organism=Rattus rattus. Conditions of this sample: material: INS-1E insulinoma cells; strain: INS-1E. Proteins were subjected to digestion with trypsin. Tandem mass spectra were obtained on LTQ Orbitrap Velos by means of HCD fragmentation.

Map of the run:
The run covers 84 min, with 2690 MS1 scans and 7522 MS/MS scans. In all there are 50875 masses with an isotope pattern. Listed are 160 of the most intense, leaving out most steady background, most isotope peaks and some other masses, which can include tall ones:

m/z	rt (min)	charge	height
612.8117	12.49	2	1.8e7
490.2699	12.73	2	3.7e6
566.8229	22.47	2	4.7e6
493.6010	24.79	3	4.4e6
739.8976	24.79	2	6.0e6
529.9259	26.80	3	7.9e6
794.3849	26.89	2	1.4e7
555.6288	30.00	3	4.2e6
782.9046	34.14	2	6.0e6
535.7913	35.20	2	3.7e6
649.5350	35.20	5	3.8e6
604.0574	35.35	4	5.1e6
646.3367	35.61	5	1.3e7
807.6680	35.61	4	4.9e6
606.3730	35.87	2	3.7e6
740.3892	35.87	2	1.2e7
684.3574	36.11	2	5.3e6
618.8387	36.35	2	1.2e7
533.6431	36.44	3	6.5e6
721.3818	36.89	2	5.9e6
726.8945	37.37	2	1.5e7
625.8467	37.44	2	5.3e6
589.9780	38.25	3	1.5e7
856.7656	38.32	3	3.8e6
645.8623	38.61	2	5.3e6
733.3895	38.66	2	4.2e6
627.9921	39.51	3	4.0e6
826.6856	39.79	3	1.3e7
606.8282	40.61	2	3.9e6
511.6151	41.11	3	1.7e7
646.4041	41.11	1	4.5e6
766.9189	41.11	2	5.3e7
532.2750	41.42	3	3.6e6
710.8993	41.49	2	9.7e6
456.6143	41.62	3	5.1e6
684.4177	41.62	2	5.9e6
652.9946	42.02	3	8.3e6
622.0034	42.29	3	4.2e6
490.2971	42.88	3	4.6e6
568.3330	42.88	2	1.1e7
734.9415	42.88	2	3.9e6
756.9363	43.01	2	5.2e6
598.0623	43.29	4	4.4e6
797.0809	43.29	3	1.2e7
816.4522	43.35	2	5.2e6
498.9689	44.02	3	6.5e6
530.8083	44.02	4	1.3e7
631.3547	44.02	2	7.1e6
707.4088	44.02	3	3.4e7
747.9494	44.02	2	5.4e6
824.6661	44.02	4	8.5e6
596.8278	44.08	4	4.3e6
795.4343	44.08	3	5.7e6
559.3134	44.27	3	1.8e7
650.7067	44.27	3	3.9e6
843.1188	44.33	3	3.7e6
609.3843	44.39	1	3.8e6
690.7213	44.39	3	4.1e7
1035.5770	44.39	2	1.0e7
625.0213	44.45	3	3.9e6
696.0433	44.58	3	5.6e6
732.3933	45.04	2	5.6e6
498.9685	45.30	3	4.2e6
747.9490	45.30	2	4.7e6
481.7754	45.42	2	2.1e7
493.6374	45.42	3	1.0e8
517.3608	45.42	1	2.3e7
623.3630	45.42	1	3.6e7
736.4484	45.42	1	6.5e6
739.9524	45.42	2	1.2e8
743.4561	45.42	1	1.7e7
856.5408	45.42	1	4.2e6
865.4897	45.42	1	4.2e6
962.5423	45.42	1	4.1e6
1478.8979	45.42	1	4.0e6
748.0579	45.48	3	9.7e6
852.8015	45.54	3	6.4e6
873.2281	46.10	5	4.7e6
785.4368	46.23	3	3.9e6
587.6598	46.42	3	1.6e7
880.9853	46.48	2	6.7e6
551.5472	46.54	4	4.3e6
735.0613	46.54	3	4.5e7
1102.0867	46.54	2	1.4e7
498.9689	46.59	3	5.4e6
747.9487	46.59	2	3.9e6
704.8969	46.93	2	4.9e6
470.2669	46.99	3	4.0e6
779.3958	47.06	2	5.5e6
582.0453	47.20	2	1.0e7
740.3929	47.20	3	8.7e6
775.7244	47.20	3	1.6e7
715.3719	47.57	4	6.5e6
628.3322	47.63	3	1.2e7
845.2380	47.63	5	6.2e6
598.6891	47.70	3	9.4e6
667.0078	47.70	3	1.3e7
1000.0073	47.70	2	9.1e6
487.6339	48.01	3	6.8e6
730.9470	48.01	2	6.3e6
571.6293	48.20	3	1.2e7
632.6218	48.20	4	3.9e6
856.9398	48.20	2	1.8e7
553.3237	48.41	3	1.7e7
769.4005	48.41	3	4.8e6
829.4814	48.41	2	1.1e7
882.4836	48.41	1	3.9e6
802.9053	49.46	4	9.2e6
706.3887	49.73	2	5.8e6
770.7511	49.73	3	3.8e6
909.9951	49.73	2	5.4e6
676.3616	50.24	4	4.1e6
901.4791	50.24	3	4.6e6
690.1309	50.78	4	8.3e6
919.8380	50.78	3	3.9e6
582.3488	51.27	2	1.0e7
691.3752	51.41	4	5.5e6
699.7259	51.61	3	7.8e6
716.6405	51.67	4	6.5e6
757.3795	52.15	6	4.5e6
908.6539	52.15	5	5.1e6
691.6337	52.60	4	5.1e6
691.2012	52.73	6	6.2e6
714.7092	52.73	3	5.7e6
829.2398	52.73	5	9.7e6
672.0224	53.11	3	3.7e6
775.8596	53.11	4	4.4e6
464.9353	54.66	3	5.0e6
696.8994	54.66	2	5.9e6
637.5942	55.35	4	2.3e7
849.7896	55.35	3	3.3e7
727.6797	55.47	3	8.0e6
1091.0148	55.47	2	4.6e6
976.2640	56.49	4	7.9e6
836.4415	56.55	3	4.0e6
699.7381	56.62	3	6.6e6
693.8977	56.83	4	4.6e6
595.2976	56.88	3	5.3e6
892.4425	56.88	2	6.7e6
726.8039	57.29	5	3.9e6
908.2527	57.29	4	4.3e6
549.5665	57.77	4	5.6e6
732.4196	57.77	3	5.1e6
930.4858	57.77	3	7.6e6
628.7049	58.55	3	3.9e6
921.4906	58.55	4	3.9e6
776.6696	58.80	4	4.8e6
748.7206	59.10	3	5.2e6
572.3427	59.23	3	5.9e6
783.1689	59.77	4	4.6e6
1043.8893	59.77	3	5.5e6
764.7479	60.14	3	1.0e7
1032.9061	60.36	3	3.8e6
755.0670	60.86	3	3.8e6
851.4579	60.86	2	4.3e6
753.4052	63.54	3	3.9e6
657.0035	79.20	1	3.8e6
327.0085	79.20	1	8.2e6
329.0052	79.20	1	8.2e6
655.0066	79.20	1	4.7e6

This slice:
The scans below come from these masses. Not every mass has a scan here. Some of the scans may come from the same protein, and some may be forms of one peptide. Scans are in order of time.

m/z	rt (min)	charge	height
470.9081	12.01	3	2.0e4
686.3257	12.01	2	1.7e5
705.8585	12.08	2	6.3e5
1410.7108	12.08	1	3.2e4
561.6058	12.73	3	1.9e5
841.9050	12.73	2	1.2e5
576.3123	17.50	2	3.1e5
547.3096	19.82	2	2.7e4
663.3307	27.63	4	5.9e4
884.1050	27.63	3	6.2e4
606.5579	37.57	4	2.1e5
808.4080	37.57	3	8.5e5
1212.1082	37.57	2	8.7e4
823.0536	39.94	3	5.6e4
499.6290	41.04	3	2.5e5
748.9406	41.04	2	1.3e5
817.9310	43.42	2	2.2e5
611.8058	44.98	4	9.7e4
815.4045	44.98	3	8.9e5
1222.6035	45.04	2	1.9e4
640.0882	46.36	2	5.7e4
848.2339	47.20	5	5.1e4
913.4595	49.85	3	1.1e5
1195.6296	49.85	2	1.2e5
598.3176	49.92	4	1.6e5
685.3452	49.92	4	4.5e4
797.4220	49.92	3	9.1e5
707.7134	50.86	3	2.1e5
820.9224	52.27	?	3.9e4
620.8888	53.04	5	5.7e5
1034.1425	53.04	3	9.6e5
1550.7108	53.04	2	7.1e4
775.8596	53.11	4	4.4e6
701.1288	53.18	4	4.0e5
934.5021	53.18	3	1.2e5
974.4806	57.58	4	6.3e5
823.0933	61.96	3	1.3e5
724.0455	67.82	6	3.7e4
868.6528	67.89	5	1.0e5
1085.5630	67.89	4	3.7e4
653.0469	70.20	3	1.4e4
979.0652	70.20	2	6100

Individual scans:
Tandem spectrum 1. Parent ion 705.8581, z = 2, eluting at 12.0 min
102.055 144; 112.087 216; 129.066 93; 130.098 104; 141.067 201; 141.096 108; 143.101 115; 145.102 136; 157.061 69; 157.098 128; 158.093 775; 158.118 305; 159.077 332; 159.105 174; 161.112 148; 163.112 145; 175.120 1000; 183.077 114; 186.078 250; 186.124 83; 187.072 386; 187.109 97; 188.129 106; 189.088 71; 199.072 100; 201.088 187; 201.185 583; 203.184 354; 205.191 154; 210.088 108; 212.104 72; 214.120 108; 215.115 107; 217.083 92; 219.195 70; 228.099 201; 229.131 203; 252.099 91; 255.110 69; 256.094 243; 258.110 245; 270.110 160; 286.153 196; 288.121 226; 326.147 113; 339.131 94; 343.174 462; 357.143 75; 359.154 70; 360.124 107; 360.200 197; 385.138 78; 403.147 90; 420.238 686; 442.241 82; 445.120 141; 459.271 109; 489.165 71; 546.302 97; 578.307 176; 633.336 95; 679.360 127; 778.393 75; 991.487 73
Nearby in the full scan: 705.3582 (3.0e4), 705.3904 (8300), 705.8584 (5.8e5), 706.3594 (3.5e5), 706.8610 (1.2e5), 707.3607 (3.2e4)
Peak labels: y1 +R = 175.120, y4 +GGA = 360.200, y5 +V = 459.271, y6 +S = 546.302, y7 +S = 633.336, y11 = 991.487, b1 +[iTRAQ8plex]-D = 420.238, b3 +TG = 578.307, b5 +EA = 778.393, y1-17 = 158.093, y2-17 = 229.131, y3-17 = 286.153, y4-17 = 343.174, y5-17 = 442.241, internal VGG = 214.120, internal GEA = 258.110, internal TGE-18 = 270.110, internal TGE = 288.121, internal TGEA = 359.154, immonium E = 102.055, immonium R-17 = 112.087
Suggested sequence: [iTRAQ8plex]-DTGEASSVGGAR
Confidence: secure
Also possible: none found

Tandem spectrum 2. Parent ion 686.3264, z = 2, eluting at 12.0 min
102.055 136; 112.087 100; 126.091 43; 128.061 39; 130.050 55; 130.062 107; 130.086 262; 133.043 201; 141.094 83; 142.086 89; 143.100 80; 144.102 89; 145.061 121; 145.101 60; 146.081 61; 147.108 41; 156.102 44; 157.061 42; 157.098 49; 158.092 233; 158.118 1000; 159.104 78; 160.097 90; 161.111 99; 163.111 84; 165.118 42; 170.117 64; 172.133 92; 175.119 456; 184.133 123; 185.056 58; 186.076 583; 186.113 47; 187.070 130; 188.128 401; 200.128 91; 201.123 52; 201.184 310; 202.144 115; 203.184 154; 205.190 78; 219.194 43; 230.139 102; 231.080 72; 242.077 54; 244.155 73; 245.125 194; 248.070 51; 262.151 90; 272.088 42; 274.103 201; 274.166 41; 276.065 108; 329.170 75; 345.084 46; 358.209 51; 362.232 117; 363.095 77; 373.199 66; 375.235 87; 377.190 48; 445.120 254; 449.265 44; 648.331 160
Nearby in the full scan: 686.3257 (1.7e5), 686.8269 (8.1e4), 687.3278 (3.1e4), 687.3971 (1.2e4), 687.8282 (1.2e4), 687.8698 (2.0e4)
Peak labels: y1 +R = 175.119, y2 +S = 262.151, y3 +L = 375.235, y6 +SGE = 648.331, b1 +[iTRAQ8plex]-G = 362.232, b2 +S = 449.265, y1-17 = 158.092, y2-17 = 245.125, y3-17 = 358.209, immonium E = 102.055, immonium R-17 = 112.087, immonium C(cam) = 133.043
Suggested sequence: [iTRAQ8plex]-GSC[Carbamidomethyl]DSGELSR
Confidence: secure
Also possible: none found

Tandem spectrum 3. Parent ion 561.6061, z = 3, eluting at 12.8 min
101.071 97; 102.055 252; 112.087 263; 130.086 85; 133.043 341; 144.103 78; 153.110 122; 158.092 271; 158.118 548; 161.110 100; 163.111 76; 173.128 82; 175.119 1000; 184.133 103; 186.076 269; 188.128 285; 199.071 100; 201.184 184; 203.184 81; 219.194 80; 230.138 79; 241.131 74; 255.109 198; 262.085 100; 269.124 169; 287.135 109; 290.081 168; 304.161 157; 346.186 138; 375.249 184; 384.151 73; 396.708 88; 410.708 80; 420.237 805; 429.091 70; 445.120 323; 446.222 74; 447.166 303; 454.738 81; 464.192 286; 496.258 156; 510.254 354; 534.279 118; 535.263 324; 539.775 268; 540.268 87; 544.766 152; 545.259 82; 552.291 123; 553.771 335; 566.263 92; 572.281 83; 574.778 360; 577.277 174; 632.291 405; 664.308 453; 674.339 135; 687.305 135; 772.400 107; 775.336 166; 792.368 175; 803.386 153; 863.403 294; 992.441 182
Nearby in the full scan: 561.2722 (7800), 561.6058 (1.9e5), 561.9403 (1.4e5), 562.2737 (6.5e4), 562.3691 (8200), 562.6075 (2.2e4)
Peak labels: y1 +R = 175.119, y2 +E = 304.161, y3 +C[Carbamidomethyl] = 464.192, y4 +I = 577.277, y5 +S = 664.308, y6 +Q = 792.368, y7 +A = 863.403, y8 +E = 992.441, y9^2 +R = 574.778, y10^2 +D = 632.291, b1 +[iTRAQ8plex]-D = 420.237, b2 +D = 535.263, b3^2 +R = 346.186, b4^2 +E = 410.708, b5^2 +A = 446.222, b6^2 +Q = 510.254, b7^2 +S = 553.771, y1-17 = 158.092, y2-17 = 287.135, y3-17 = 447.166, y6-17 = 775.336, y9-17^2 = 566.263, b3-17 = 674.339, b4-17 = 803.386, b7-18^2 = 544.766, b7-17^2 = 545.259, internal C[Carbamidomethyl]E-28 = 262.085, internal C[Carbamidomethyl]E = 290.081, immonium Q = 101.071, immonium E = 102.055, immonium R-17 = 112.087, immonium C(cam) = 133.043
Suggested sequence: [iTRAQ8plex]-DDREAQSIC[Carbamidomethyl]ER
Confidence: secure
Also possible: none found

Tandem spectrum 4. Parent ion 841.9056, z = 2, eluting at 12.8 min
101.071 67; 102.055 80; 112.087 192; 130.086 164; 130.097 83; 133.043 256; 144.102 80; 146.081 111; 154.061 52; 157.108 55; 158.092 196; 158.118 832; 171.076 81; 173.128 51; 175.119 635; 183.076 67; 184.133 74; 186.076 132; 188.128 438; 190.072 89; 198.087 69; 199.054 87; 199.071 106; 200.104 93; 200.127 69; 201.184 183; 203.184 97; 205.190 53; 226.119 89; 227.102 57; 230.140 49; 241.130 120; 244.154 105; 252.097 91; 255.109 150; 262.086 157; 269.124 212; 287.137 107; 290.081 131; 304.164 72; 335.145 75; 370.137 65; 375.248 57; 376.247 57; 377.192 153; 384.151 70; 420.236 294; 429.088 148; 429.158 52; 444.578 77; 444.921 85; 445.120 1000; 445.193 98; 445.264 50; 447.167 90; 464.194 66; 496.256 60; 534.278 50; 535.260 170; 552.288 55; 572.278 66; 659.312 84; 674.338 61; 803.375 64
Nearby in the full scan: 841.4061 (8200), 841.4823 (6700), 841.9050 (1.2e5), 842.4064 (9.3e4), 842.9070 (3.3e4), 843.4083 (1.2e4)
Same neutral mass as scan 3, in a different charge state and at about the same time. Recurring here: scan 3's b1, b2, y1, y2 and y3.
Peak labels: y1 +R = 175.119, y2 +E = 304.164, y3 +C[Carbamidomethyl] = 464.194, b1 +[iTRAQ8plex]-D = 420.236, b2 +D = 535.260, y1-18 = 157.108, y1-17 = 158.092, y2-17 = 287.137, y3-17 = 447.167, b3-17 = 674.338, b4-17 = 803.375, immonium Q = 101.071, immonium E = 102.055, immonium R-17 = 112.087, immonium C(cam) = 133.043
Suggested sequence: [iTRAQ8plex]-DDREAQSIC[Carbamidomethyl]ER
Confidence: secure
Also possible: none found

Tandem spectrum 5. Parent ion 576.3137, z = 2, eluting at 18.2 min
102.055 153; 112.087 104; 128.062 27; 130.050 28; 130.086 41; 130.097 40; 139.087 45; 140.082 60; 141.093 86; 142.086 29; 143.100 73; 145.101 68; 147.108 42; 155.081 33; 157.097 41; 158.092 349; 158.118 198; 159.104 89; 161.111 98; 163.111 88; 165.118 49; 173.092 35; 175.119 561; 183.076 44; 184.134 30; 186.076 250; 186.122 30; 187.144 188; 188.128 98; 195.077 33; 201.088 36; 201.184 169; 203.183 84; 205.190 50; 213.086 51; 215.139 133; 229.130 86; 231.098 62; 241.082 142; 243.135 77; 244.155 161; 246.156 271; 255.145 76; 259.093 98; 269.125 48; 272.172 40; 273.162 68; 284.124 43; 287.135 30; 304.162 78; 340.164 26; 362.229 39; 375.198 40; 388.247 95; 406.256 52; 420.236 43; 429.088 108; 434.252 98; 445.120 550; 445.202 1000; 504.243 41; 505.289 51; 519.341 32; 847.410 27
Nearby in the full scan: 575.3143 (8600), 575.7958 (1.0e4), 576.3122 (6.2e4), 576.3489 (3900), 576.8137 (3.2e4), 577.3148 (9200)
Peak labels: y1 +R = 175.119, y2 +A = 246.156, y3 +E = 375.198, y4 +E = 504.243, b1 +[iTRAQ8plex]-T = 406.256, b2 +L = 519.341, y1-17 = 158.092, y2-17 = 229.130, immonium E = 102.055, immonium R-17 = 112.087
Suggested sequence: [iTRAQ8plex]-TLEEEAR
Confidence: secure
Also possible: none found

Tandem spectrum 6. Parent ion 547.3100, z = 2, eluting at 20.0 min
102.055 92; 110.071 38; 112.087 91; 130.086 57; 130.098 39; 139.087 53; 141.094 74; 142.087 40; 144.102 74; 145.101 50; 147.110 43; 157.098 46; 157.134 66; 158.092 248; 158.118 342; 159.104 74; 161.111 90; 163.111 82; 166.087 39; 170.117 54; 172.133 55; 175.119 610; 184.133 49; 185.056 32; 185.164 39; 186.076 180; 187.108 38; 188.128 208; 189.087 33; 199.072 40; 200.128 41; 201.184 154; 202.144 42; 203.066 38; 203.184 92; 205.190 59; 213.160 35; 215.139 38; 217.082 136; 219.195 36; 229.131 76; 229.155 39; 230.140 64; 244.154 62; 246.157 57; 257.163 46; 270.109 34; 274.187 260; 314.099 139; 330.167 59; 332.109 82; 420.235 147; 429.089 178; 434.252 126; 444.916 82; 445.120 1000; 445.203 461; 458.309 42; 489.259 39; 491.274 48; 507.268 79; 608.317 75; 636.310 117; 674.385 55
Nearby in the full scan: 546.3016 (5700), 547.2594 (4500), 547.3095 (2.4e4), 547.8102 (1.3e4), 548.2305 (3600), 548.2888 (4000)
Peak labels: y1 +R = 175.119, y2 +A = 246.157, y4 +LV = 458.309, y6 +SE = 674.385, b1 +[iTRAQ8plex]-D = 420.235, b2 +S = 507.268, b3 +E = 636.310, y1-17 = 158.092, y2-17 = 229.131, b2-18 = 489.259, a3 = 608.317, internal SEL = 330.167, immonium E = 102.055, immonium R-17 = 112.087
Suggested sequence: [iTRAQ8plex]-DSELVAR
Confidence: secure
Also possible: none found

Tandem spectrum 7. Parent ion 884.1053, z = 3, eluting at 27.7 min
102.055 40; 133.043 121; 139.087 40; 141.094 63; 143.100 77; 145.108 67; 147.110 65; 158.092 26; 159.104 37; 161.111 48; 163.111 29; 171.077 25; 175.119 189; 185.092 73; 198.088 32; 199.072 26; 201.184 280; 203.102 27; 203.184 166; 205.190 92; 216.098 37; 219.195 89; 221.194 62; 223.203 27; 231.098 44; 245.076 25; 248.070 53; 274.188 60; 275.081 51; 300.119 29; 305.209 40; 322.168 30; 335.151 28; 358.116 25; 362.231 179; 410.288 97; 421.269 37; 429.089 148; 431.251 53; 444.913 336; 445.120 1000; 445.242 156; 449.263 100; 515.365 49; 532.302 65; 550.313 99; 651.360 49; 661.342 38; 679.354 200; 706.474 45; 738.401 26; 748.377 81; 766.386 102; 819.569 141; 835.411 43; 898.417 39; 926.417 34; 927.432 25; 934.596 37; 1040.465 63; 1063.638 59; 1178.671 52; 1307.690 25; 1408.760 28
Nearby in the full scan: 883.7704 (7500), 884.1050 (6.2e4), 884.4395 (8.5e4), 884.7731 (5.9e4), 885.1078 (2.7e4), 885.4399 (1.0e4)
Peak labels: y1 +R = 175.119, y2 +V = 274.188, y3 +K[iTRAQ8plex] = 706.474, y4 +L = 819.569, y4^2 = 410.288, y5 +D = 934.596, y6 +E = 1063.638, y7 +D = 1178.671, y8 +E = 1307.690, y9 +T = 1408.760, b1 +[iTRAQ8plex]-G = 362.231, b2 +S = 449.263, b3 +T = 550.313, b4 +E = 679.354, b5 +S = 766.386, b6 +C[Carbamidomethyl] = 926.417, b7 +N = 1040.465, y1-17 = 158.092, b2-18 = 431.251, b3-18 = 532.302, b4-18 = 661.342, b5-18 = 748.377, a2 = 421.269, a4 = 651.360, a5 = 738.401, a6 = 898.417, immonium E = 102.055, immonium C(cam) = 133.043, whole tag = 305.209, b6 13C = 927.432
Suggested sequence: [iTRAQ8plex]-GSTESC[Carbamidomethyl]NTTTEDEDLK[iTRAQ8plex]VR
Confidence: secure
Also possible: none found

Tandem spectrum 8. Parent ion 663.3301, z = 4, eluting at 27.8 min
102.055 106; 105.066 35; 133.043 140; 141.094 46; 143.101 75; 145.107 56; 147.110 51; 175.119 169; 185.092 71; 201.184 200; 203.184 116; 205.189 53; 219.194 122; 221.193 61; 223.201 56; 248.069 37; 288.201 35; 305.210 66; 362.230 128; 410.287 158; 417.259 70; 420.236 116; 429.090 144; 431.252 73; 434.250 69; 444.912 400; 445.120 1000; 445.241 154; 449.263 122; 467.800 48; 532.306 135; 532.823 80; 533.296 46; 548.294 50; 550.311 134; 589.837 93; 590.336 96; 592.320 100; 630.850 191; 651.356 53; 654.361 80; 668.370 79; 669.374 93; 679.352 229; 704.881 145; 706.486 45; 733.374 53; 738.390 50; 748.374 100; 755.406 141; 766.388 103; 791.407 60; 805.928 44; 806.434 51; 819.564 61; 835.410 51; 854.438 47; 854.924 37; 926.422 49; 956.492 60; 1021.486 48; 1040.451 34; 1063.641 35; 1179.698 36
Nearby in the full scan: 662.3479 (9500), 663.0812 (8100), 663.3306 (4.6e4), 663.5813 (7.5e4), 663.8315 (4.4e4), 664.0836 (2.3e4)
Same neutral mass as scan 7, in a different charge state and at about the same time. Recurring here: scan 7's b5, b6, b7, y1, y3, y4, y4^2 and y6.
Peak labels: y1 +R = 175.119, y3 +K[iTRAQ8plex]V = 706.486, y4 +L = 819.564, y4^2 = 410.287, y5^2 +D = 467.800, y6 +E = 1063.641, y7^2 +D = 589.837, y8^2 +E = 654.361, y9^2 +T = 704.881, y10^2 +T = 755.406, y11^2 +T = 805.928, b1 +[iTRAQ8plex]-G = 362.230, b2 +S = 449.263, b3 +T = 550.311, b4 +E = 679.352, b5 +S = 766.388, b6 +C[Carbamidomethyl] = 926.422, b7 +N = 1040.451, y12-17^2 = 854.438, b2-18 = 431.252, b5-18 = 748.374, a4 = 651.356, a5 = 738.390, immonium E = 102.055, immonium C(cam) = 133.043, whole tag = 305.210, y7^2 13C = 590.336, y11^2 13C = 806.434
Suggested sequence: [iTRAQ8plex]-GSTESC[Carbamidomethyl]NTTTEDEDLK[iTRAQ8plex]VR
Confidence: secure
Also possible: none found

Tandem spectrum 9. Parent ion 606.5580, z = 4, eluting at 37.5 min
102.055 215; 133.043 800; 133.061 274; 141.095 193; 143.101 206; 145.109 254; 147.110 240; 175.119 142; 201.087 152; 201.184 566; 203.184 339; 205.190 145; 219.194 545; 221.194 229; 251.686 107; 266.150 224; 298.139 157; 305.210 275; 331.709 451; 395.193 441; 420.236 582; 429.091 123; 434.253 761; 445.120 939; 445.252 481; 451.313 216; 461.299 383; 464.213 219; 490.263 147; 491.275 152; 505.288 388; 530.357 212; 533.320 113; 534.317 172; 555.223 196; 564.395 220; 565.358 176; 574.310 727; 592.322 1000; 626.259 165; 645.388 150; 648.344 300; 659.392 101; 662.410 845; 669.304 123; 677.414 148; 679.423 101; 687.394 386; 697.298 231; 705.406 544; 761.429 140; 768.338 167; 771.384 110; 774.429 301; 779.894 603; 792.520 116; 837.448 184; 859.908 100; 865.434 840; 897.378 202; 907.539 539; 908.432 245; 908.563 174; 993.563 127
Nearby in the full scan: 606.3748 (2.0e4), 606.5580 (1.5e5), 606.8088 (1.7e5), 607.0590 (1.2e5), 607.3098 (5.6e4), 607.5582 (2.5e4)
Peak labels: y1 +N = 133.061, y2 +K[iTRAQ8plex] = 565.358, y3 +P = 662.410, y3^2 = 331.709, y12^2 = 779.894, y13^2 +C[Carbamidomethyl] = 859.908, b1 +[iTRAQ8plex]-E = 434.253, b2 +A = 505.288, b3 +S = 592.322, b4 +L = 705.406, b5 +C[Carbamidomethyl] = 865.434, y3-17 = 645.388, y4-17 = 774.429, y12-17^2 = 771.384, b3-18 = 574.310, b4-18 = 687.394, a4 = 677.414, a5 = 837.448, internal PPA = 266.150, internal PAE = 298.139, internal PPAE = 395.193, internal PPAEC[Carbamidomethyl] = 555.223, internal PPAEC[Carbamidomethyl]A = 626.259, internal EPK[iTRAQ8plex] = 659.392, immonium E = 102.055, immonium C(cam) = 133.043, whole tag = 305.210
Suggested sequence: [iTRAQ8plex]-EASLC[Carbamidomethyl]PPAEC[Carbamidomethyl]AAAEPK[iTRAQ8plex]N
Confidence: secure
Also possible: none found

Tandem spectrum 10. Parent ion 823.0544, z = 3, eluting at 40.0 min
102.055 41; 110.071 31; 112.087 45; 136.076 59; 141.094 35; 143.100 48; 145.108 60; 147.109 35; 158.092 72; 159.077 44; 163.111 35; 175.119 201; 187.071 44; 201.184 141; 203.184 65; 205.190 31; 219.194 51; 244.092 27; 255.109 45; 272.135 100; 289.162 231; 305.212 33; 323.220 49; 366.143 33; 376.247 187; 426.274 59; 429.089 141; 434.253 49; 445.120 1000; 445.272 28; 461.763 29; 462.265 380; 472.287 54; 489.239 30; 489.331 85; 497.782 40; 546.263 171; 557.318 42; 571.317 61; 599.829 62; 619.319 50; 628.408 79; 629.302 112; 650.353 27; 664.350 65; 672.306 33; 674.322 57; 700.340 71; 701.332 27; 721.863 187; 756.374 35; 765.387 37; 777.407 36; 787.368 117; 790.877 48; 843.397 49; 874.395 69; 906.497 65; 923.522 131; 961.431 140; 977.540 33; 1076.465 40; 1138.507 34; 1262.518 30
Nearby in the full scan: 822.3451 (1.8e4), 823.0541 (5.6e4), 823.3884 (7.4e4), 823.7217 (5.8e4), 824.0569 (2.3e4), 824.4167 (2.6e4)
Peak labels: y1 +R = 175.119, y2 +N = 289.162, y4 +AE = 489.239, y5 +G = 546.263, b1 +[iTRAQ8plex]-A = 376.247, b2 +I = 489.331, b3^2 +R = 323.220, b5 +YD = 923.522, b5^2 = 462.265, b6^2 +A = 497.782, b7^2 +F = 571.317, b8^2 +G = 599.829, b9^2 +E = 664.350, b10^2 +D = 721.863, b11^2 +S = 765.387, y1-17 = 158.092, y2-17 = 272.135, y6-64 = 629.302, y7-64 = 700.340, y8-64 = 787.368, y9-64 = 874.395, y10-64 = 961.431, y11-64 = 1076.465, y13-64 = 1262.518, b3-17 = 628.408, b5-17 = 906.497, b6-17 = 977.540, b11-18^2 = 756.374, b13-18^2 = 843.397, b19-17^2 = 1138.507, internal SA = 159.077, internal DA = 187.071, internal EN = 244.092, immonium E = 102.055, immonium R-17 = 112.087, immonium Y = 136.076, whole tag = 305.212, y7-64 13C = 701.332
Suggested sequence: [iTRAQ8plex]-AIRYDAFGEDSSSAM[Oxidation]GAENR
Confidence: secure
Also possible: none found

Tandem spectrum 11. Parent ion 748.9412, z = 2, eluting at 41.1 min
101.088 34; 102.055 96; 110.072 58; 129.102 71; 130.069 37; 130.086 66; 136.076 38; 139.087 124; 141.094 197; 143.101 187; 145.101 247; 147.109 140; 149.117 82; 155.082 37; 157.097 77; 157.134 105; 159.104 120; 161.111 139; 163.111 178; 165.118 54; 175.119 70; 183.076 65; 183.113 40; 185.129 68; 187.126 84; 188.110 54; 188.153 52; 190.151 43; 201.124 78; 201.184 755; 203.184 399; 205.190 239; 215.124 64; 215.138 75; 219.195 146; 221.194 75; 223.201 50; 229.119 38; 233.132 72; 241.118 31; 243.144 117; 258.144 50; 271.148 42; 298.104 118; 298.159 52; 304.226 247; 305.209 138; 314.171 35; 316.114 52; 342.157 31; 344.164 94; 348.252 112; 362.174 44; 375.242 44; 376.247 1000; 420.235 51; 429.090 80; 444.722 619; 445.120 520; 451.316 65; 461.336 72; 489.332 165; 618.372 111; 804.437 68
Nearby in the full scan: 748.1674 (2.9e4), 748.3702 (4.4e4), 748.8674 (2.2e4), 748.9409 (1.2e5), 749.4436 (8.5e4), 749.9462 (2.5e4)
Peak labels: y1 +K[iTRAQ8plex] = 451.316, b1 +[iTRAQ8plex]-A = 376.247, b2 +I = 489.332, b3 +E = 618.372, b5 +AD = 804.437, a1 = 348.252, a2 = 461.336, immonium E = 102.055, whole tag = 305.209
Suggested sequence: [iTRAQ8plex]-AIEADIEK[iTRAQ8plex]
Confidence: secure
Also possible: none found

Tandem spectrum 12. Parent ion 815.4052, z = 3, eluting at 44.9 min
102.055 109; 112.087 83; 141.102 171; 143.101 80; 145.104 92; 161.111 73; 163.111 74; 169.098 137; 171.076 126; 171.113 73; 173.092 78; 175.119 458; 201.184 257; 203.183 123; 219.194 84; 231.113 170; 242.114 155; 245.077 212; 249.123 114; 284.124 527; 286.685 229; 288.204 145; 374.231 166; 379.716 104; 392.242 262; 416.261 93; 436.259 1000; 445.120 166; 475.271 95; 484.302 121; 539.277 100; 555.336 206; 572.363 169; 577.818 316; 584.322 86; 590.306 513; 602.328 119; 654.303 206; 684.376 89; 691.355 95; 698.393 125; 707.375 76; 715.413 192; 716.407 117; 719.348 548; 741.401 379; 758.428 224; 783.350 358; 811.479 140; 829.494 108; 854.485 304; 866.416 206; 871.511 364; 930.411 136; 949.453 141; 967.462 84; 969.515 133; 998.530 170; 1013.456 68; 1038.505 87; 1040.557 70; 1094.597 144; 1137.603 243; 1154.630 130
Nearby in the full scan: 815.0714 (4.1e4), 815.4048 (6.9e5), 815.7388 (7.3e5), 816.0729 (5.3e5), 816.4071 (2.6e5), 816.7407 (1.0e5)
Peak labels: y1 +R = 175.119, y2 +L = 288.204, y5 +AGR = 572.363, y5^2 = 286.685, y7 +GE = 758.428, y7^2 = 379.716, y8 +L = 871.511, y8^2 = 436.259, y11 +PAD = 1154.630, y11^2 = 577.818, y14^2 +AST = 707.375, b1 +[iTRAQ8plex]-S = 392.242, b2 +M[Oxidation] = 539.277, b3 +D = 654.303, b4 +E = 783.350, b5 +F = 930.411, y4-17 = 484.302, y5-17 = 555.336, y6-17 = 684.376, y7-17 = 741.401, y8-17 = 854.485, y9-17 = 969.515, y10-17 = 1040.557, y11-17 = 1137.603, b3-64 = 590.306, b4-64 = 719.348, b5-64 = 866.416, b6-64 = 967.462, b6-18 = 1013.456, b7-64 = 1038.505, internal PA-28 = 141.102, internal PA = 169.098, internal LG = 171.113, internal TA = 173.092, internal FT-18 = 231.113, internal DE = 245.077, internal FT = 249.123, internal PAD = 284.124, immonium E = 102.055, immonium R-17 = 112.087
Suggested sequence: [iTRAQ8plex]-SM[Oxidation]DEFTASTPADLGEAGRLR
Confidence: secure
Also possible: none found

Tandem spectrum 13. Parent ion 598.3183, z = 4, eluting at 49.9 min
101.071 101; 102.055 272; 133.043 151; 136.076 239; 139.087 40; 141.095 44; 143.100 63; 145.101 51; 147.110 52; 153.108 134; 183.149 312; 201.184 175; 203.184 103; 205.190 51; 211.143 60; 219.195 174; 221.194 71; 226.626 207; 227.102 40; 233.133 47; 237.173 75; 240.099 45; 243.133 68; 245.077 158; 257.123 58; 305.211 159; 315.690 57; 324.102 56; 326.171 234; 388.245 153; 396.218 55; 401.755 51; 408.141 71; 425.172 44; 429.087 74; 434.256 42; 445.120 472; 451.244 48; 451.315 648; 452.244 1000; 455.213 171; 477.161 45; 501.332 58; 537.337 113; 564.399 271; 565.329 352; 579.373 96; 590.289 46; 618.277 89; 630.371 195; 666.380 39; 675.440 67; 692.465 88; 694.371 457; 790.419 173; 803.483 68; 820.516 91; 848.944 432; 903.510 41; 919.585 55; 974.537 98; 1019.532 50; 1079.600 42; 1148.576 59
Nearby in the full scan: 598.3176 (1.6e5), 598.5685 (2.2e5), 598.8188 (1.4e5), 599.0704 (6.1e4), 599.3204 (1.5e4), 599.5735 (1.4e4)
Peak labels: y1 +K[iTRAQ8plex] = 451.315, y2 +L = 564.399, y4 +QQ = 820.516, y5 +V = 919.585, y11^2 = 848.944, b1 +[iTRAQ8plex]-M[Oxidation] = 452.244, b2 +I = 565.329, b3 +E = 694.371, b6 +PID = 1019.532, b7 +E = 1148.576, y4-17 = 803.483, b2-64 = 501.332, b3-64 = 630.371, a2 = 537.337, a3 = 666.380, internal PI-28 = 183.149, internal PI = 211.143, internal EP = 227.102, internal IE = 243.133, internal DE = 245.077, internal QQ = 257.123, internal YC[Carbamidomethyl] = 324.102, internal PID = 326.171, internal DEY = 408.141, internal EPID = 455.213, internal PIDEY = 618.277, immonium Q = 101.071, immonium E = 102.055, immonium C(cam) = 133.043, immonium Y = 136.076, whole tag = 305.211
Suggested sequence: [iTRAQ8plex]-M[Oxidation]IEPIDEYC[Carbamidomethyl]VQQLK[iTRAQ8plex]
Confidence: secure
Also possible: none found

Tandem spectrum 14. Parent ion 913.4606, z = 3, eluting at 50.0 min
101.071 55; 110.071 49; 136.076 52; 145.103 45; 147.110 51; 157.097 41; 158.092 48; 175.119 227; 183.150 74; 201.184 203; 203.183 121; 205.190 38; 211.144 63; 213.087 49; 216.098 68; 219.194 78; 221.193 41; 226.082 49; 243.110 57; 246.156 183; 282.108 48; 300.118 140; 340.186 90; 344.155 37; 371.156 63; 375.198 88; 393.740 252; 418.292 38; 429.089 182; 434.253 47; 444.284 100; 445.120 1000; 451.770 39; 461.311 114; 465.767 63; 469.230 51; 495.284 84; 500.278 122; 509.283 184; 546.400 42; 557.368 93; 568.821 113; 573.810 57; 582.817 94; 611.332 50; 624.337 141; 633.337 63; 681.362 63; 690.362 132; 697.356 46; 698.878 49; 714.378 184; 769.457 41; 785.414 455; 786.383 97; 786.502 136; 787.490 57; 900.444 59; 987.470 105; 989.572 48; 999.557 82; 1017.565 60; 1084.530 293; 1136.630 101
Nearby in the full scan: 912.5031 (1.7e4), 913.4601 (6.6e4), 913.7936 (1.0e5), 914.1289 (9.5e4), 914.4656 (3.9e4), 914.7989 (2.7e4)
Peak labels: y1 +R = 175.119, y2 +A = 246.156, y3 +E = 375.198, y6 +PLE = 714.378, y7 +A = 785.414, y8 +D = 900.444, y9 +S = 987.470, y10 +P = 1084.530, b1 +[iTRAQ8plex]-R = 461.311, b4^2 +LPD = 393.740, b6^2 +GS = 465.767, b7 +S = 1017.565, b7^2 = 509.283, b8^2 +F = 582.817, b9^2 +T = 633.337, b10^2 +N = 690.362, y1-17 = 158.092, y6-17 = 697.356, b2-17 = 557.368, b4-17 = 769.457, b7-18 = 999.557, b7-18^2 = 500.278, b8-18^2 = 573.810, b9-18^2 = 624.337, b10-18^2 = 681.362, a2 = 546.400, a7 = 989.572, internal LP-28 = 183.150, internal LP = 211.144, internal PD = 213.087, internal TN = 216.098, internal NQ = 243.110, internal PSD-18 = 282.108, internal PSD = 300.118, internal PLE = 340.186, internal TNQ = 344.155, internal PSDA = 371.156, internal PLEE = 469.230, immonium Q = 101.071
Suggested sequence: [iTRAQ8plex]-RLPDGSSFTNQFPSDAPLEEAR
Confidence: secure
Also possible: none found

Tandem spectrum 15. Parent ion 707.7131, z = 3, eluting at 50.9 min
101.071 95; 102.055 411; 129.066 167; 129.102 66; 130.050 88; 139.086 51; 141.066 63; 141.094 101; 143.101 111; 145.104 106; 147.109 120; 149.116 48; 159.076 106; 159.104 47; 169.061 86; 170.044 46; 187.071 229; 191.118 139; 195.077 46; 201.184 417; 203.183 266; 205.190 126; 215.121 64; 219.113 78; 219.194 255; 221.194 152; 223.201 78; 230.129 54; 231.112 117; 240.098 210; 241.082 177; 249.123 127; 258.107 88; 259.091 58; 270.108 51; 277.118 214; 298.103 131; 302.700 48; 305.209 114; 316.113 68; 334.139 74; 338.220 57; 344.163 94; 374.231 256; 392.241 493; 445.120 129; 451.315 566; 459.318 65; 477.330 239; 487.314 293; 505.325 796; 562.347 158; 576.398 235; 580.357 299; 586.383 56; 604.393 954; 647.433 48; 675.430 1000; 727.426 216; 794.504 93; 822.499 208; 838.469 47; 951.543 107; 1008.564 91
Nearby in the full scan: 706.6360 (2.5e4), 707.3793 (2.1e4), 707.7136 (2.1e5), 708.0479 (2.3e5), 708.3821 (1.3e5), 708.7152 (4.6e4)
Peak labels: y1 +K[iTRAQ8plex] = 451.315, y2 +E = 580.357, y3 +F = 727.426, b1 +[iTRAQ8plex]-S = 392.241, b2 +L = 505.325, b3 +V = 604.393, b4 +A = 675.430, b5 +F = 822.499, b6 +E = 951.543, b7 +G = 1008.564, y2-18 = 562.347, b2-18 = 487.314, b3-18 = 586.383, a2 = 477.330, a3 = 576.398, a4 = 647.433, a5 = 794.504, internal EG-28 = 159.076, internal EG-18 = 169.061, internal EG = 187.071, internal AF-28 = 191.118, internal AF = 219.113, internal EQ-18 = 240.098, internal EE-18 = 241.082, internal FE-28 = 249.123, internal EQ = 258.107, internal EE = 259.091, internal FE = 277.118, internal EGE-18 = 298.103, internal EGE = 316.113, internal FEG = 334.139, immonium Q = 101.071, immonium E = 102.055, whole tag = 305.209
Suggested sequence: [iTRAQ8plex]-SLVAFEGEEQFEK[iTRAQ8plex]
Confidence: secure
Also possible: none found

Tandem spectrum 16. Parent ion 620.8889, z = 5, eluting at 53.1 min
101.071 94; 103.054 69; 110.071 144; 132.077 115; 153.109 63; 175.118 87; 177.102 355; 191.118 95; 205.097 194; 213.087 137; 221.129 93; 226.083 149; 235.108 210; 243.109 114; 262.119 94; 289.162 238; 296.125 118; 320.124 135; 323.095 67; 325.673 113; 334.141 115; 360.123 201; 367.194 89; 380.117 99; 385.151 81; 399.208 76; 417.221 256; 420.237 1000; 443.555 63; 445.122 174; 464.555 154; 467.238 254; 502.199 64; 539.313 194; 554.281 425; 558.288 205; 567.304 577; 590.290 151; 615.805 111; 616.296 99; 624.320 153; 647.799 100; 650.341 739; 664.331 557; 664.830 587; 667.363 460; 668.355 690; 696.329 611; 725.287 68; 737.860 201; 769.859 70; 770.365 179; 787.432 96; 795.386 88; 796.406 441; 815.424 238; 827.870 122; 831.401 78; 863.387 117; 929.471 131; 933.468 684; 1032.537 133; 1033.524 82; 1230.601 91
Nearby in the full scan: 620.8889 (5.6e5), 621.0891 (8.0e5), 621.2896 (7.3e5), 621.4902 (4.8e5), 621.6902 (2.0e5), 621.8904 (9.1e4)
Peak labels: y1 +R = 175.118, y3 +GG = 289.162, y4 +Q = 417.221, y5 +H = 554.281, y6 +L = 667.363, y7 +E = 796.406, y8 +H = 933.468, y8^2 = 467.238, y9 +V = 1032.537, y10^2 +M[Oxidation] = 590.290, y11^2 +D = 647.799, y12^2 +P = 696.329, y12^3 = 464.555, y13^2 +F = 769.859, b1 +[iTRAQ8plex]-D = 420.237, b2 +F = 567.304, b3 +T = 668.355, b4 +F = 815.424, b5 +N = 929.471, y4-18 = 399.208, y6-17^2 = 325.673, y10-64^2 = 558.288, y11-64 = 1230.601, y11-64^2 = 615.805, y12-64^2 = 664.331, y13-64^2 = 737.860, b3-18 = 650.341, a2 = 539.313, a4 = 787.432, internal GF-28 = 177.102, internal GF = 205.097, internal PD = 213.087, internal NQ = 243.109, internal FN = 262.119, internal DGF = 320.124, internal FAD = 334.141, internal PDM[Oxidation] = 360.123, internal PDM[Oxidation]VHE = 725.287, immonium Q = 101.071, immonium H = 110.071, y12-64^2 13C = 664.830, y9 13C = 1033.524
Suggested sequence: [iTRAQ8plex]-DFTFNQDGFADFPDM[Oxidation]VHELHQGGR
Confidence: secure
Also possible: none found

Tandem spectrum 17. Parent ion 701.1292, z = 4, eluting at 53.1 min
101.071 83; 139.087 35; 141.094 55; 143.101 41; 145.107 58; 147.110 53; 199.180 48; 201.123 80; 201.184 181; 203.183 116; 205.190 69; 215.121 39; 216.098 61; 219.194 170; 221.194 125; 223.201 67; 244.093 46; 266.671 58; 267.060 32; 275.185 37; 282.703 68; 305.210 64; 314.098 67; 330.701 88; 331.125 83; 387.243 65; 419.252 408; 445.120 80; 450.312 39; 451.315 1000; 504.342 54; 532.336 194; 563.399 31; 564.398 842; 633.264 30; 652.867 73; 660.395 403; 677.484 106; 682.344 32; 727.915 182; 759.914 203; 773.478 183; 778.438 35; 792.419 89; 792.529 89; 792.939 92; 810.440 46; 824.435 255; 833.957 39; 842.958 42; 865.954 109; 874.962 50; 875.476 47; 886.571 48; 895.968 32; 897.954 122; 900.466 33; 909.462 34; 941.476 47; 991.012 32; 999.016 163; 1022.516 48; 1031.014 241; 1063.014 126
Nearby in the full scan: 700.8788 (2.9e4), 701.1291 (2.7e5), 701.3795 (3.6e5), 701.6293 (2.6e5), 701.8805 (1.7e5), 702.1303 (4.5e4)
Peak labels: y1 +K[iTRAQ8plex] = 451.315, y2 +I = 564.398, y2^2 = 282.703, y3 +I = 677.484, b1 +[iTRAQ8plex]-N = 419.252, b2 +L = 532.336, b3 +Q = 660.395, b4 +L = 773.478, b5 +L = 886.571, b8^2 +M[Oxidation]DR = 652.867, b10^2 +VD = 759.914, b11^2 +E = 824.435, b12^2 +M[Oxidation] = 897.954, b13^2 +S = 941.476, b15^2 +QD = 1063.014, a2 = 504.342, internal SQ = 216.098, internal QD = 244.093, internal SQD = 331.125, immonium Q = 101.071, whole tag = 305.210
Suggested sequence: [iTRAQ8plex]-NLQLLM[Oxidation]DRVDEM[Oxidation]SQDIIK[iTRAQ8plex]
Confidence: secure
Also possible: none found

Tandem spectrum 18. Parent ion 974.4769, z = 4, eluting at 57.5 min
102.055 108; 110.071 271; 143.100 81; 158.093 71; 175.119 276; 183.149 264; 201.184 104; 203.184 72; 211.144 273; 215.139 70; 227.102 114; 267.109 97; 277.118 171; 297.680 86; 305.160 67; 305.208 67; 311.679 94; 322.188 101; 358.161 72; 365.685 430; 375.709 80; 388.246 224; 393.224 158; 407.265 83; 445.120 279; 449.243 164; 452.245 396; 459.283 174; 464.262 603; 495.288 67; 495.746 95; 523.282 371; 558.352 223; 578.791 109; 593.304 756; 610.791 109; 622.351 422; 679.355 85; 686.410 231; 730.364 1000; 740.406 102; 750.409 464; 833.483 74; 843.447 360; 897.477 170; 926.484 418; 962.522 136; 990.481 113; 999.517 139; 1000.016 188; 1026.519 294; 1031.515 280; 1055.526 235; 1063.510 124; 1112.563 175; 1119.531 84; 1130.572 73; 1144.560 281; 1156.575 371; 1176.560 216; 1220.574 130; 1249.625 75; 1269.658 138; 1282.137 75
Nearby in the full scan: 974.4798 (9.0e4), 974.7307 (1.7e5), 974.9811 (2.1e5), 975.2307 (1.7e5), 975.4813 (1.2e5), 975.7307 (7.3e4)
Peak labels: y1 +R = 175.119, y2 +F = 322.188, y3 +A = 393.224, y4 +A = 464.262, y5 +E = 593.304, y6 +H = 730.364, y6^2 = 365.685, y7 +I = 843.447, b1 +[iTRAQ8plex]-M[Oxidation] = 452.245, b2 +A = 523.282, b3 +V = 622.351, b4 +Q = 750.409, b5 +F = 897.477, b6 +E = 1026.519, b15^2 = 1055.526, b26^3 = 1144.560, y1-17 = 158.093, y2-17 = 305.160, y17-18^2 = 990.481, b2-64 = 459.283, b3-64 = 558.352, b4-64 = 686.410, b5-64 = 833.483, b6-64 = 962.522, a2 = 495.288, internal PL-28 = 183.149, internal PL = 211.144, internal LT = 215.139, internal PE = 227.102, internal HE = 267.109, internal FE = 277.118, internal LED = 358.161, immonium E = 102.055, immonium H = 110.071, whole tag = 305.208
Suggested sequence: [iTRAQ8plex]-M[Oxidation]AVQFELEDLNMRPDPEPLLTEM[Dioxidation]IHEAAFR
Confidence: favoured
Also possible: [iTRAQ8plex]-M[Oxidation]AVQFELEDLNM[Dioxidation]RPDPEPLLTEMIHEAAFR (outside chance)

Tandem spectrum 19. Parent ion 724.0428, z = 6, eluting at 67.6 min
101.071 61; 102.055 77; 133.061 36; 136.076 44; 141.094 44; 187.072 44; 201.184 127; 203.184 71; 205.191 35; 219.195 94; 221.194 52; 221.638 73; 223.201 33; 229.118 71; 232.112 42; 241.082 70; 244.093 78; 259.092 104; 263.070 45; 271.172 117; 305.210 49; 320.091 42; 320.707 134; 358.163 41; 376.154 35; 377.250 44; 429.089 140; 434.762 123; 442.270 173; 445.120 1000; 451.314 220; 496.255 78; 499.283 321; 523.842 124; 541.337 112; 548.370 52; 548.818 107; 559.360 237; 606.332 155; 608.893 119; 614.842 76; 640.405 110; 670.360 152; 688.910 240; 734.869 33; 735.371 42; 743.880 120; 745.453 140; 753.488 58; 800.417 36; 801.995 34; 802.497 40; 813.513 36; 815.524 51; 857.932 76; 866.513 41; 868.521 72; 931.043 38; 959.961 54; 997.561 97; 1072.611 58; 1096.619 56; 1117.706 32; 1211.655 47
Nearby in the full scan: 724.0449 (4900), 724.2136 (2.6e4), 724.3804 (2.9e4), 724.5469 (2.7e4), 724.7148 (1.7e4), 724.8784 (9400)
Peak labels: y1 +K[iTRAQ8plex] = 451.314, y3^2 +YK[iTRAQ8plex] = 523.842, y4 +A = 1117.706, y4^2 = 559.360, y5^2 +V = 608.893, y6^2 +C[Carbamidomethyl] = 688.910, y7^2 +L = 745.453, y8^2 +I = 801.995, y9^2 +E = 866.513, y10^2 +E = 931.043, b1 +[iTRAQ8plex]-H = 442.270, b1^2 = 221.638, b2 +V = 541.337, b2^2 = 271.172, b3 +V = 640.405, b3^2 = 320.707, b4 +L = 753.488, b4^2 = 377.250, b5 +D = 868.521, b5^2 = 434.762, b6 +E = 997.561, b6^2 = 499.283, b7 +V = 1096.619, b7^2 = 548.818, b8 +D = 1211.655, b8^2 = 606.332, b9^2 +Q = 670.360, b10^2 +M[Oxidation] = 743.880, b11^2 +L = 800.417, b12^2 +D = 857.932, b14^2 +M[Oxidation]G = 959.961, b10-18^2 = 734.869, b10-17^2 = 735.371, internal AD = 187.072, internal LD = 229.118, internal EE-18 = 241.082, internal DQ = 244.093, internal EE = 259.092, internal DM[Oxidation] = 263.070, internal DM[Oxidation]G = 320.091, internal LDE = 358.163, internal M[Oxidation]LD = 376.154, immonium Q = 101.071, immonium E = 102.055, immonium Y = 136.076, whole tag = 305.210, y8^2 13C = 802.497
Suggested sequence: [iTRAQ8plex]-HVVLDEVDQM[Oxidation]LDM[Oxidation]GFADQVEEILC[Carbamidomethyl]VAYK[iTRAQ8plex]K[iTRAQ8plex]
Confidence: secure
Also possible: none found

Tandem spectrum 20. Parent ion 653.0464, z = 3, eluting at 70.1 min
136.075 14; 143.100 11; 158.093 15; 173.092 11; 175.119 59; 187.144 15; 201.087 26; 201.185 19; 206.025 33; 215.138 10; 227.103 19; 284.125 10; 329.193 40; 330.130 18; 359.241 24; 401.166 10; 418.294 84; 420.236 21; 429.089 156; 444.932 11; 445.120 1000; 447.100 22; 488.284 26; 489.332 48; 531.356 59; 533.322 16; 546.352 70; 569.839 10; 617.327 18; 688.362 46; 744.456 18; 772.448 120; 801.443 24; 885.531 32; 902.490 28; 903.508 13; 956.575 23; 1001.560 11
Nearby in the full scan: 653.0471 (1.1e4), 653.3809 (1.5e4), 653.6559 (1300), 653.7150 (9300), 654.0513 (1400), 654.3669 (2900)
Peak labels: y1 +R = 175.119, y3 +AL = 359.241, y4 +E = 488.284, y5 +E = 617.327, y6 +A = 688.362, y7 +L = 801.443, y8 +T = 902.490, y9 +V = 1001.560, b1 +[iTRAQ8plex]-L = 418.294, b2 +A = 489.332, b3 +G = 546.352, b5 +PE = 772.448, b6 +L = 885.531, b7 +A = 956.575, y1-17 = 158.093, a5 = 744.456, internal GPE = 284.125, internal AEE = 330.130, internal AEEA = 401.166, y8 13C = 903.508
Suggested sequence: [iTRAQ8plex]-LAGPELAVTLAEEALR
Confidence: secure
Also possible: none found

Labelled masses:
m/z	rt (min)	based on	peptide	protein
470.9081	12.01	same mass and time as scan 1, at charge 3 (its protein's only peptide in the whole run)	[iTRAQ8plex]-DTGEASSVGGAR	Bms1 (rests on one peptide)
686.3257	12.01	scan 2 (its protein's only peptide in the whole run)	[iTRAQ8plex]-GSC[Carbamidomethyl]DSGELSR	Ireb2 (rests on one peptide)
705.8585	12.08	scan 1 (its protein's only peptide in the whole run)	[iTRAQ8plex]-DTGEASSVGGAR	Bms1 (rests on one peptide)
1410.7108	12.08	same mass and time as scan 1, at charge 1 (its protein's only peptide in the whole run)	[iTRAQ8plex]-DTGEASSVGGAR	Bms1 (rests on one peptide)
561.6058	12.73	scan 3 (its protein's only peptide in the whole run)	[iTRAQ8plex]-DDREAQSIC[Carbamidomethyl]ER	Ap1b1 (or a close relative) (rests on one peptide)
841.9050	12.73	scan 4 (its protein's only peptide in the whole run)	[iTRAQ8plex]-DDREAQSIC[Carbamidomethyl]ER	Ap1b1 (or a close relative) (rests on one peptide)
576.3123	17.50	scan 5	[iTRAQ8plex]-TLEEEAR	Myh14
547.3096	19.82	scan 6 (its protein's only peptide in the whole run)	[iTRAQ8plex]-DSELVAR	Sgpp2 (rests on one peptide)
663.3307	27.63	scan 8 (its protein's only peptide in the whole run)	[iTRAQ8plex]-GSTESC[Carbamidomethyl]NTTTEDEDLK[iTRAQ8plex]VR	Camk2g (rests on one peptide)
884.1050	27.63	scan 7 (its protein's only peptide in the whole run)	[iTRAQ8plex]-GSTESC[Carbamidomethyl]NTTTEDEDLK[iTRAQ8plex]VR	Camk2g (rests on one peptide)
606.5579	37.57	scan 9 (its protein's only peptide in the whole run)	[iTRAQ8plex]-EASLC[Carbamidomethyl]PPAEC[Carbamidomethyl]AAAEPK[iTRAQ8plex]N	Custos (rests on one peptide)
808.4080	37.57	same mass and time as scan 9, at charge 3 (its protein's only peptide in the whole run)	[iTRAQ8plex]-EASLC[Carbamidomethyl]PPAEC[Carbamidomethyl]AAAEPK[iTRAQ8plex]N	Custos (rests on one peptide)
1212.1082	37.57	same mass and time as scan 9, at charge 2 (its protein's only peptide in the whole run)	[iTRAQ8plex]-EASLC[Carbamidomethyl]PPAEC[Carbamidomethyl]AAAEPK[iTRAQ8plex]N	Custos (rests on one peptide)
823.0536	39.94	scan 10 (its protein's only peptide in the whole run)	[iTRAQ8plex]-AIRYDAFGEDSSSAM[Oxidation]GAENR	Nop58 (rests on one peptide)
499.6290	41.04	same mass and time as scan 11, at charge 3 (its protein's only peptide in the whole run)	[iTRAQ8plex]-AIEADIEK[iTRAQ8plex]	Nt5dc3 (rests on one peptide)
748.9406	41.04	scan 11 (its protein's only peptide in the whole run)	[iTRAQ8plex]-AIEADIEK[iTRAQ8plex]	Nt5dc3 (rests on one peptide)
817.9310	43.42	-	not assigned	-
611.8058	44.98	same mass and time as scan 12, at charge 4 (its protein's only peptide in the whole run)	[iTRAQ8plex]-SM[Oxidation]DEFTASTPADLGEAGRLR	Wapl (rests on one peptide)
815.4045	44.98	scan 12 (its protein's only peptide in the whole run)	[iTRAQ8plex]-SM[Oxidation]DEFTASTPADLGEAGRLR	Wapl (rests on one peptide)
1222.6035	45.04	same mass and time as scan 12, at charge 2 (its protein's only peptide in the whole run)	[iTRAQ8plex]-SM[Oxidation]DEFTASTPADLGEAGRLR	Wapl (rests on one peptide)
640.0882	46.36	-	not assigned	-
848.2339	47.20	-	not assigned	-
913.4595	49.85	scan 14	[iTRAQ8plex]-RLPDGSSFTNQFPSDAPLEEAR	Ubxn4
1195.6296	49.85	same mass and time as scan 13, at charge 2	[iTRAQ8plex]-M[Oxidation]IEPIDEYC[Carbamidomethyl]VQQLK[iTRAQ8plex]	Hsp90aa1
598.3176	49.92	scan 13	[iTRAQ8plex]-M[Oxidation]IEPIDEYC[Carbamidomethyl]VQQLK[iTRAQ8plex]	Hsp90aa1
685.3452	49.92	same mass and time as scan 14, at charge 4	[iTRAQ8plex]-RLPDGSSFTNQFPSDAPLEEAR	Ubxn4
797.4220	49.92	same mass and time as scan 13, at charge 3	[iTRAQ8plex]-M[Oxidation]IEPIDEYC[Carbamidomethyl]VQQLK[iTRAQ8plex]	Hsp90aa1
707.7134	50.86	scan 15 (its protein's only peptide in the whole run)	[iTRAQ8plex]-SLVAFEGEEQFEK[iTRAQ8plex]	Nsd2 (rests on one peptide)
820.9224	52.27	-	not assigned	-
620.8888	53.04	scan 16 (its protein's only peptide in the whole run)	[iTRAQ8plex]-DFTFNQDGFADFPDM[Oxidation]VHELHQGGR	Gaa (rests on one peptide)
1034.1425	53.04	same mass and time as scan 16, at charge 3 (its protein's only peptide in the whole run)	[iTRAQ8plex]-DFTFNQDGFADFPDM[Oxidation]VHELHQGGR	Gaa (rests on one peptide)
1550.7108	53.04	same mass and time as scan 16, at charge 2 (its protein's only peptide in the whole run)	[iTRAQ8plex]-DFTFNQDGFADFPDM[Oxidation]VHELHQGGR	Gaa (rests on one peptide)
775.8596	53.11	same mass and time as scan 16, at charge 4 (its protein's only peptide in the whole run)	[iTRAQ8plex]-DFTFNQDGFADFPDM[Oxidation]VHELHQGGR	Gaa (rests on one peptide)
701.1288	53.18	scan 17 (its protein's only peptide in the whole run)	[iTRAQ8plex]-NLQLLM[Oxidation]DRVDEM[Oxidation]SQDIIK[iTRAQ8plex]	Eif3h (rests on one peptide)
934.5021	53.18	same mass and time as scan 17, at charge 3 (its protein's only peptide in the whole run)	[iTRAQ8plex]-NLQLLM[Oxidation]DRVDEM[Oxidation]SQDIIK[iTRAQ8plex]	Eif3h (rests on one peptide)
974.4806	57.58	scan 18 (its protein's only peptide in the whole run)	[iTRAQ8plex]-M[Oxidation]AVQFELEDLNMRPDPEPLLTEM[Dioxidation]IHEAAFR (uncertain)	Pmpca, if the peptide is right (rests on one peptide)
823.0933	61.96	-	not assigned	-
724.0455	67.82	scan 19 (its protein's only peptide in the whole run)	[iTRAQ8plex]-HVVLDEVDQM[Oxidation]LDM[Oxidation]GFADQVEEILC[Carbamidomethyl]VAYK[iTRAQ8plex]K[iTRAQ8plex]	Ddx21 (rests on one peptide)
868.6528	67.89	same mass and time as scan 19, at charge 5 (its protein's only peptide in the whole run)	[iTRAQ8plex]-HVVLDEVDQM[Oxidation]LDM[Oxidation]GFADQVEEILC[Carbamidomethyl]VAYK[iTRAQ8plex]K[iTRAQ8plex]	Ddx21 (rests on one peptide)
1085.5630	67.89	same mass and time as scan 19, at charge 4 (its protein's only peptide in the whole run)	[iTRAQ8plex]-HVVLDEVDQM[Oxidation]LDM[Oxidation]GFADQVEEILC[Carbamidomethyl]VAYK[iTRAQ8plex]K[iTRAQ8plex]	Ddx21 (rests on one peptide)
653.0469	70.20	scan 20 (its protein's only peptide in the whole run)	[iTRAQ8plex]-LAGPELAVTLAEEALR	Tarbp1 (rests on one peptide)
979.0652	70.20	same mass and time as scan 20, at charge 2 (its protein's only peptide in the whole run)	[iTRAQ8plex]-LAGPELAVTLAEEALR	Tarbp1 (rests on one peptide)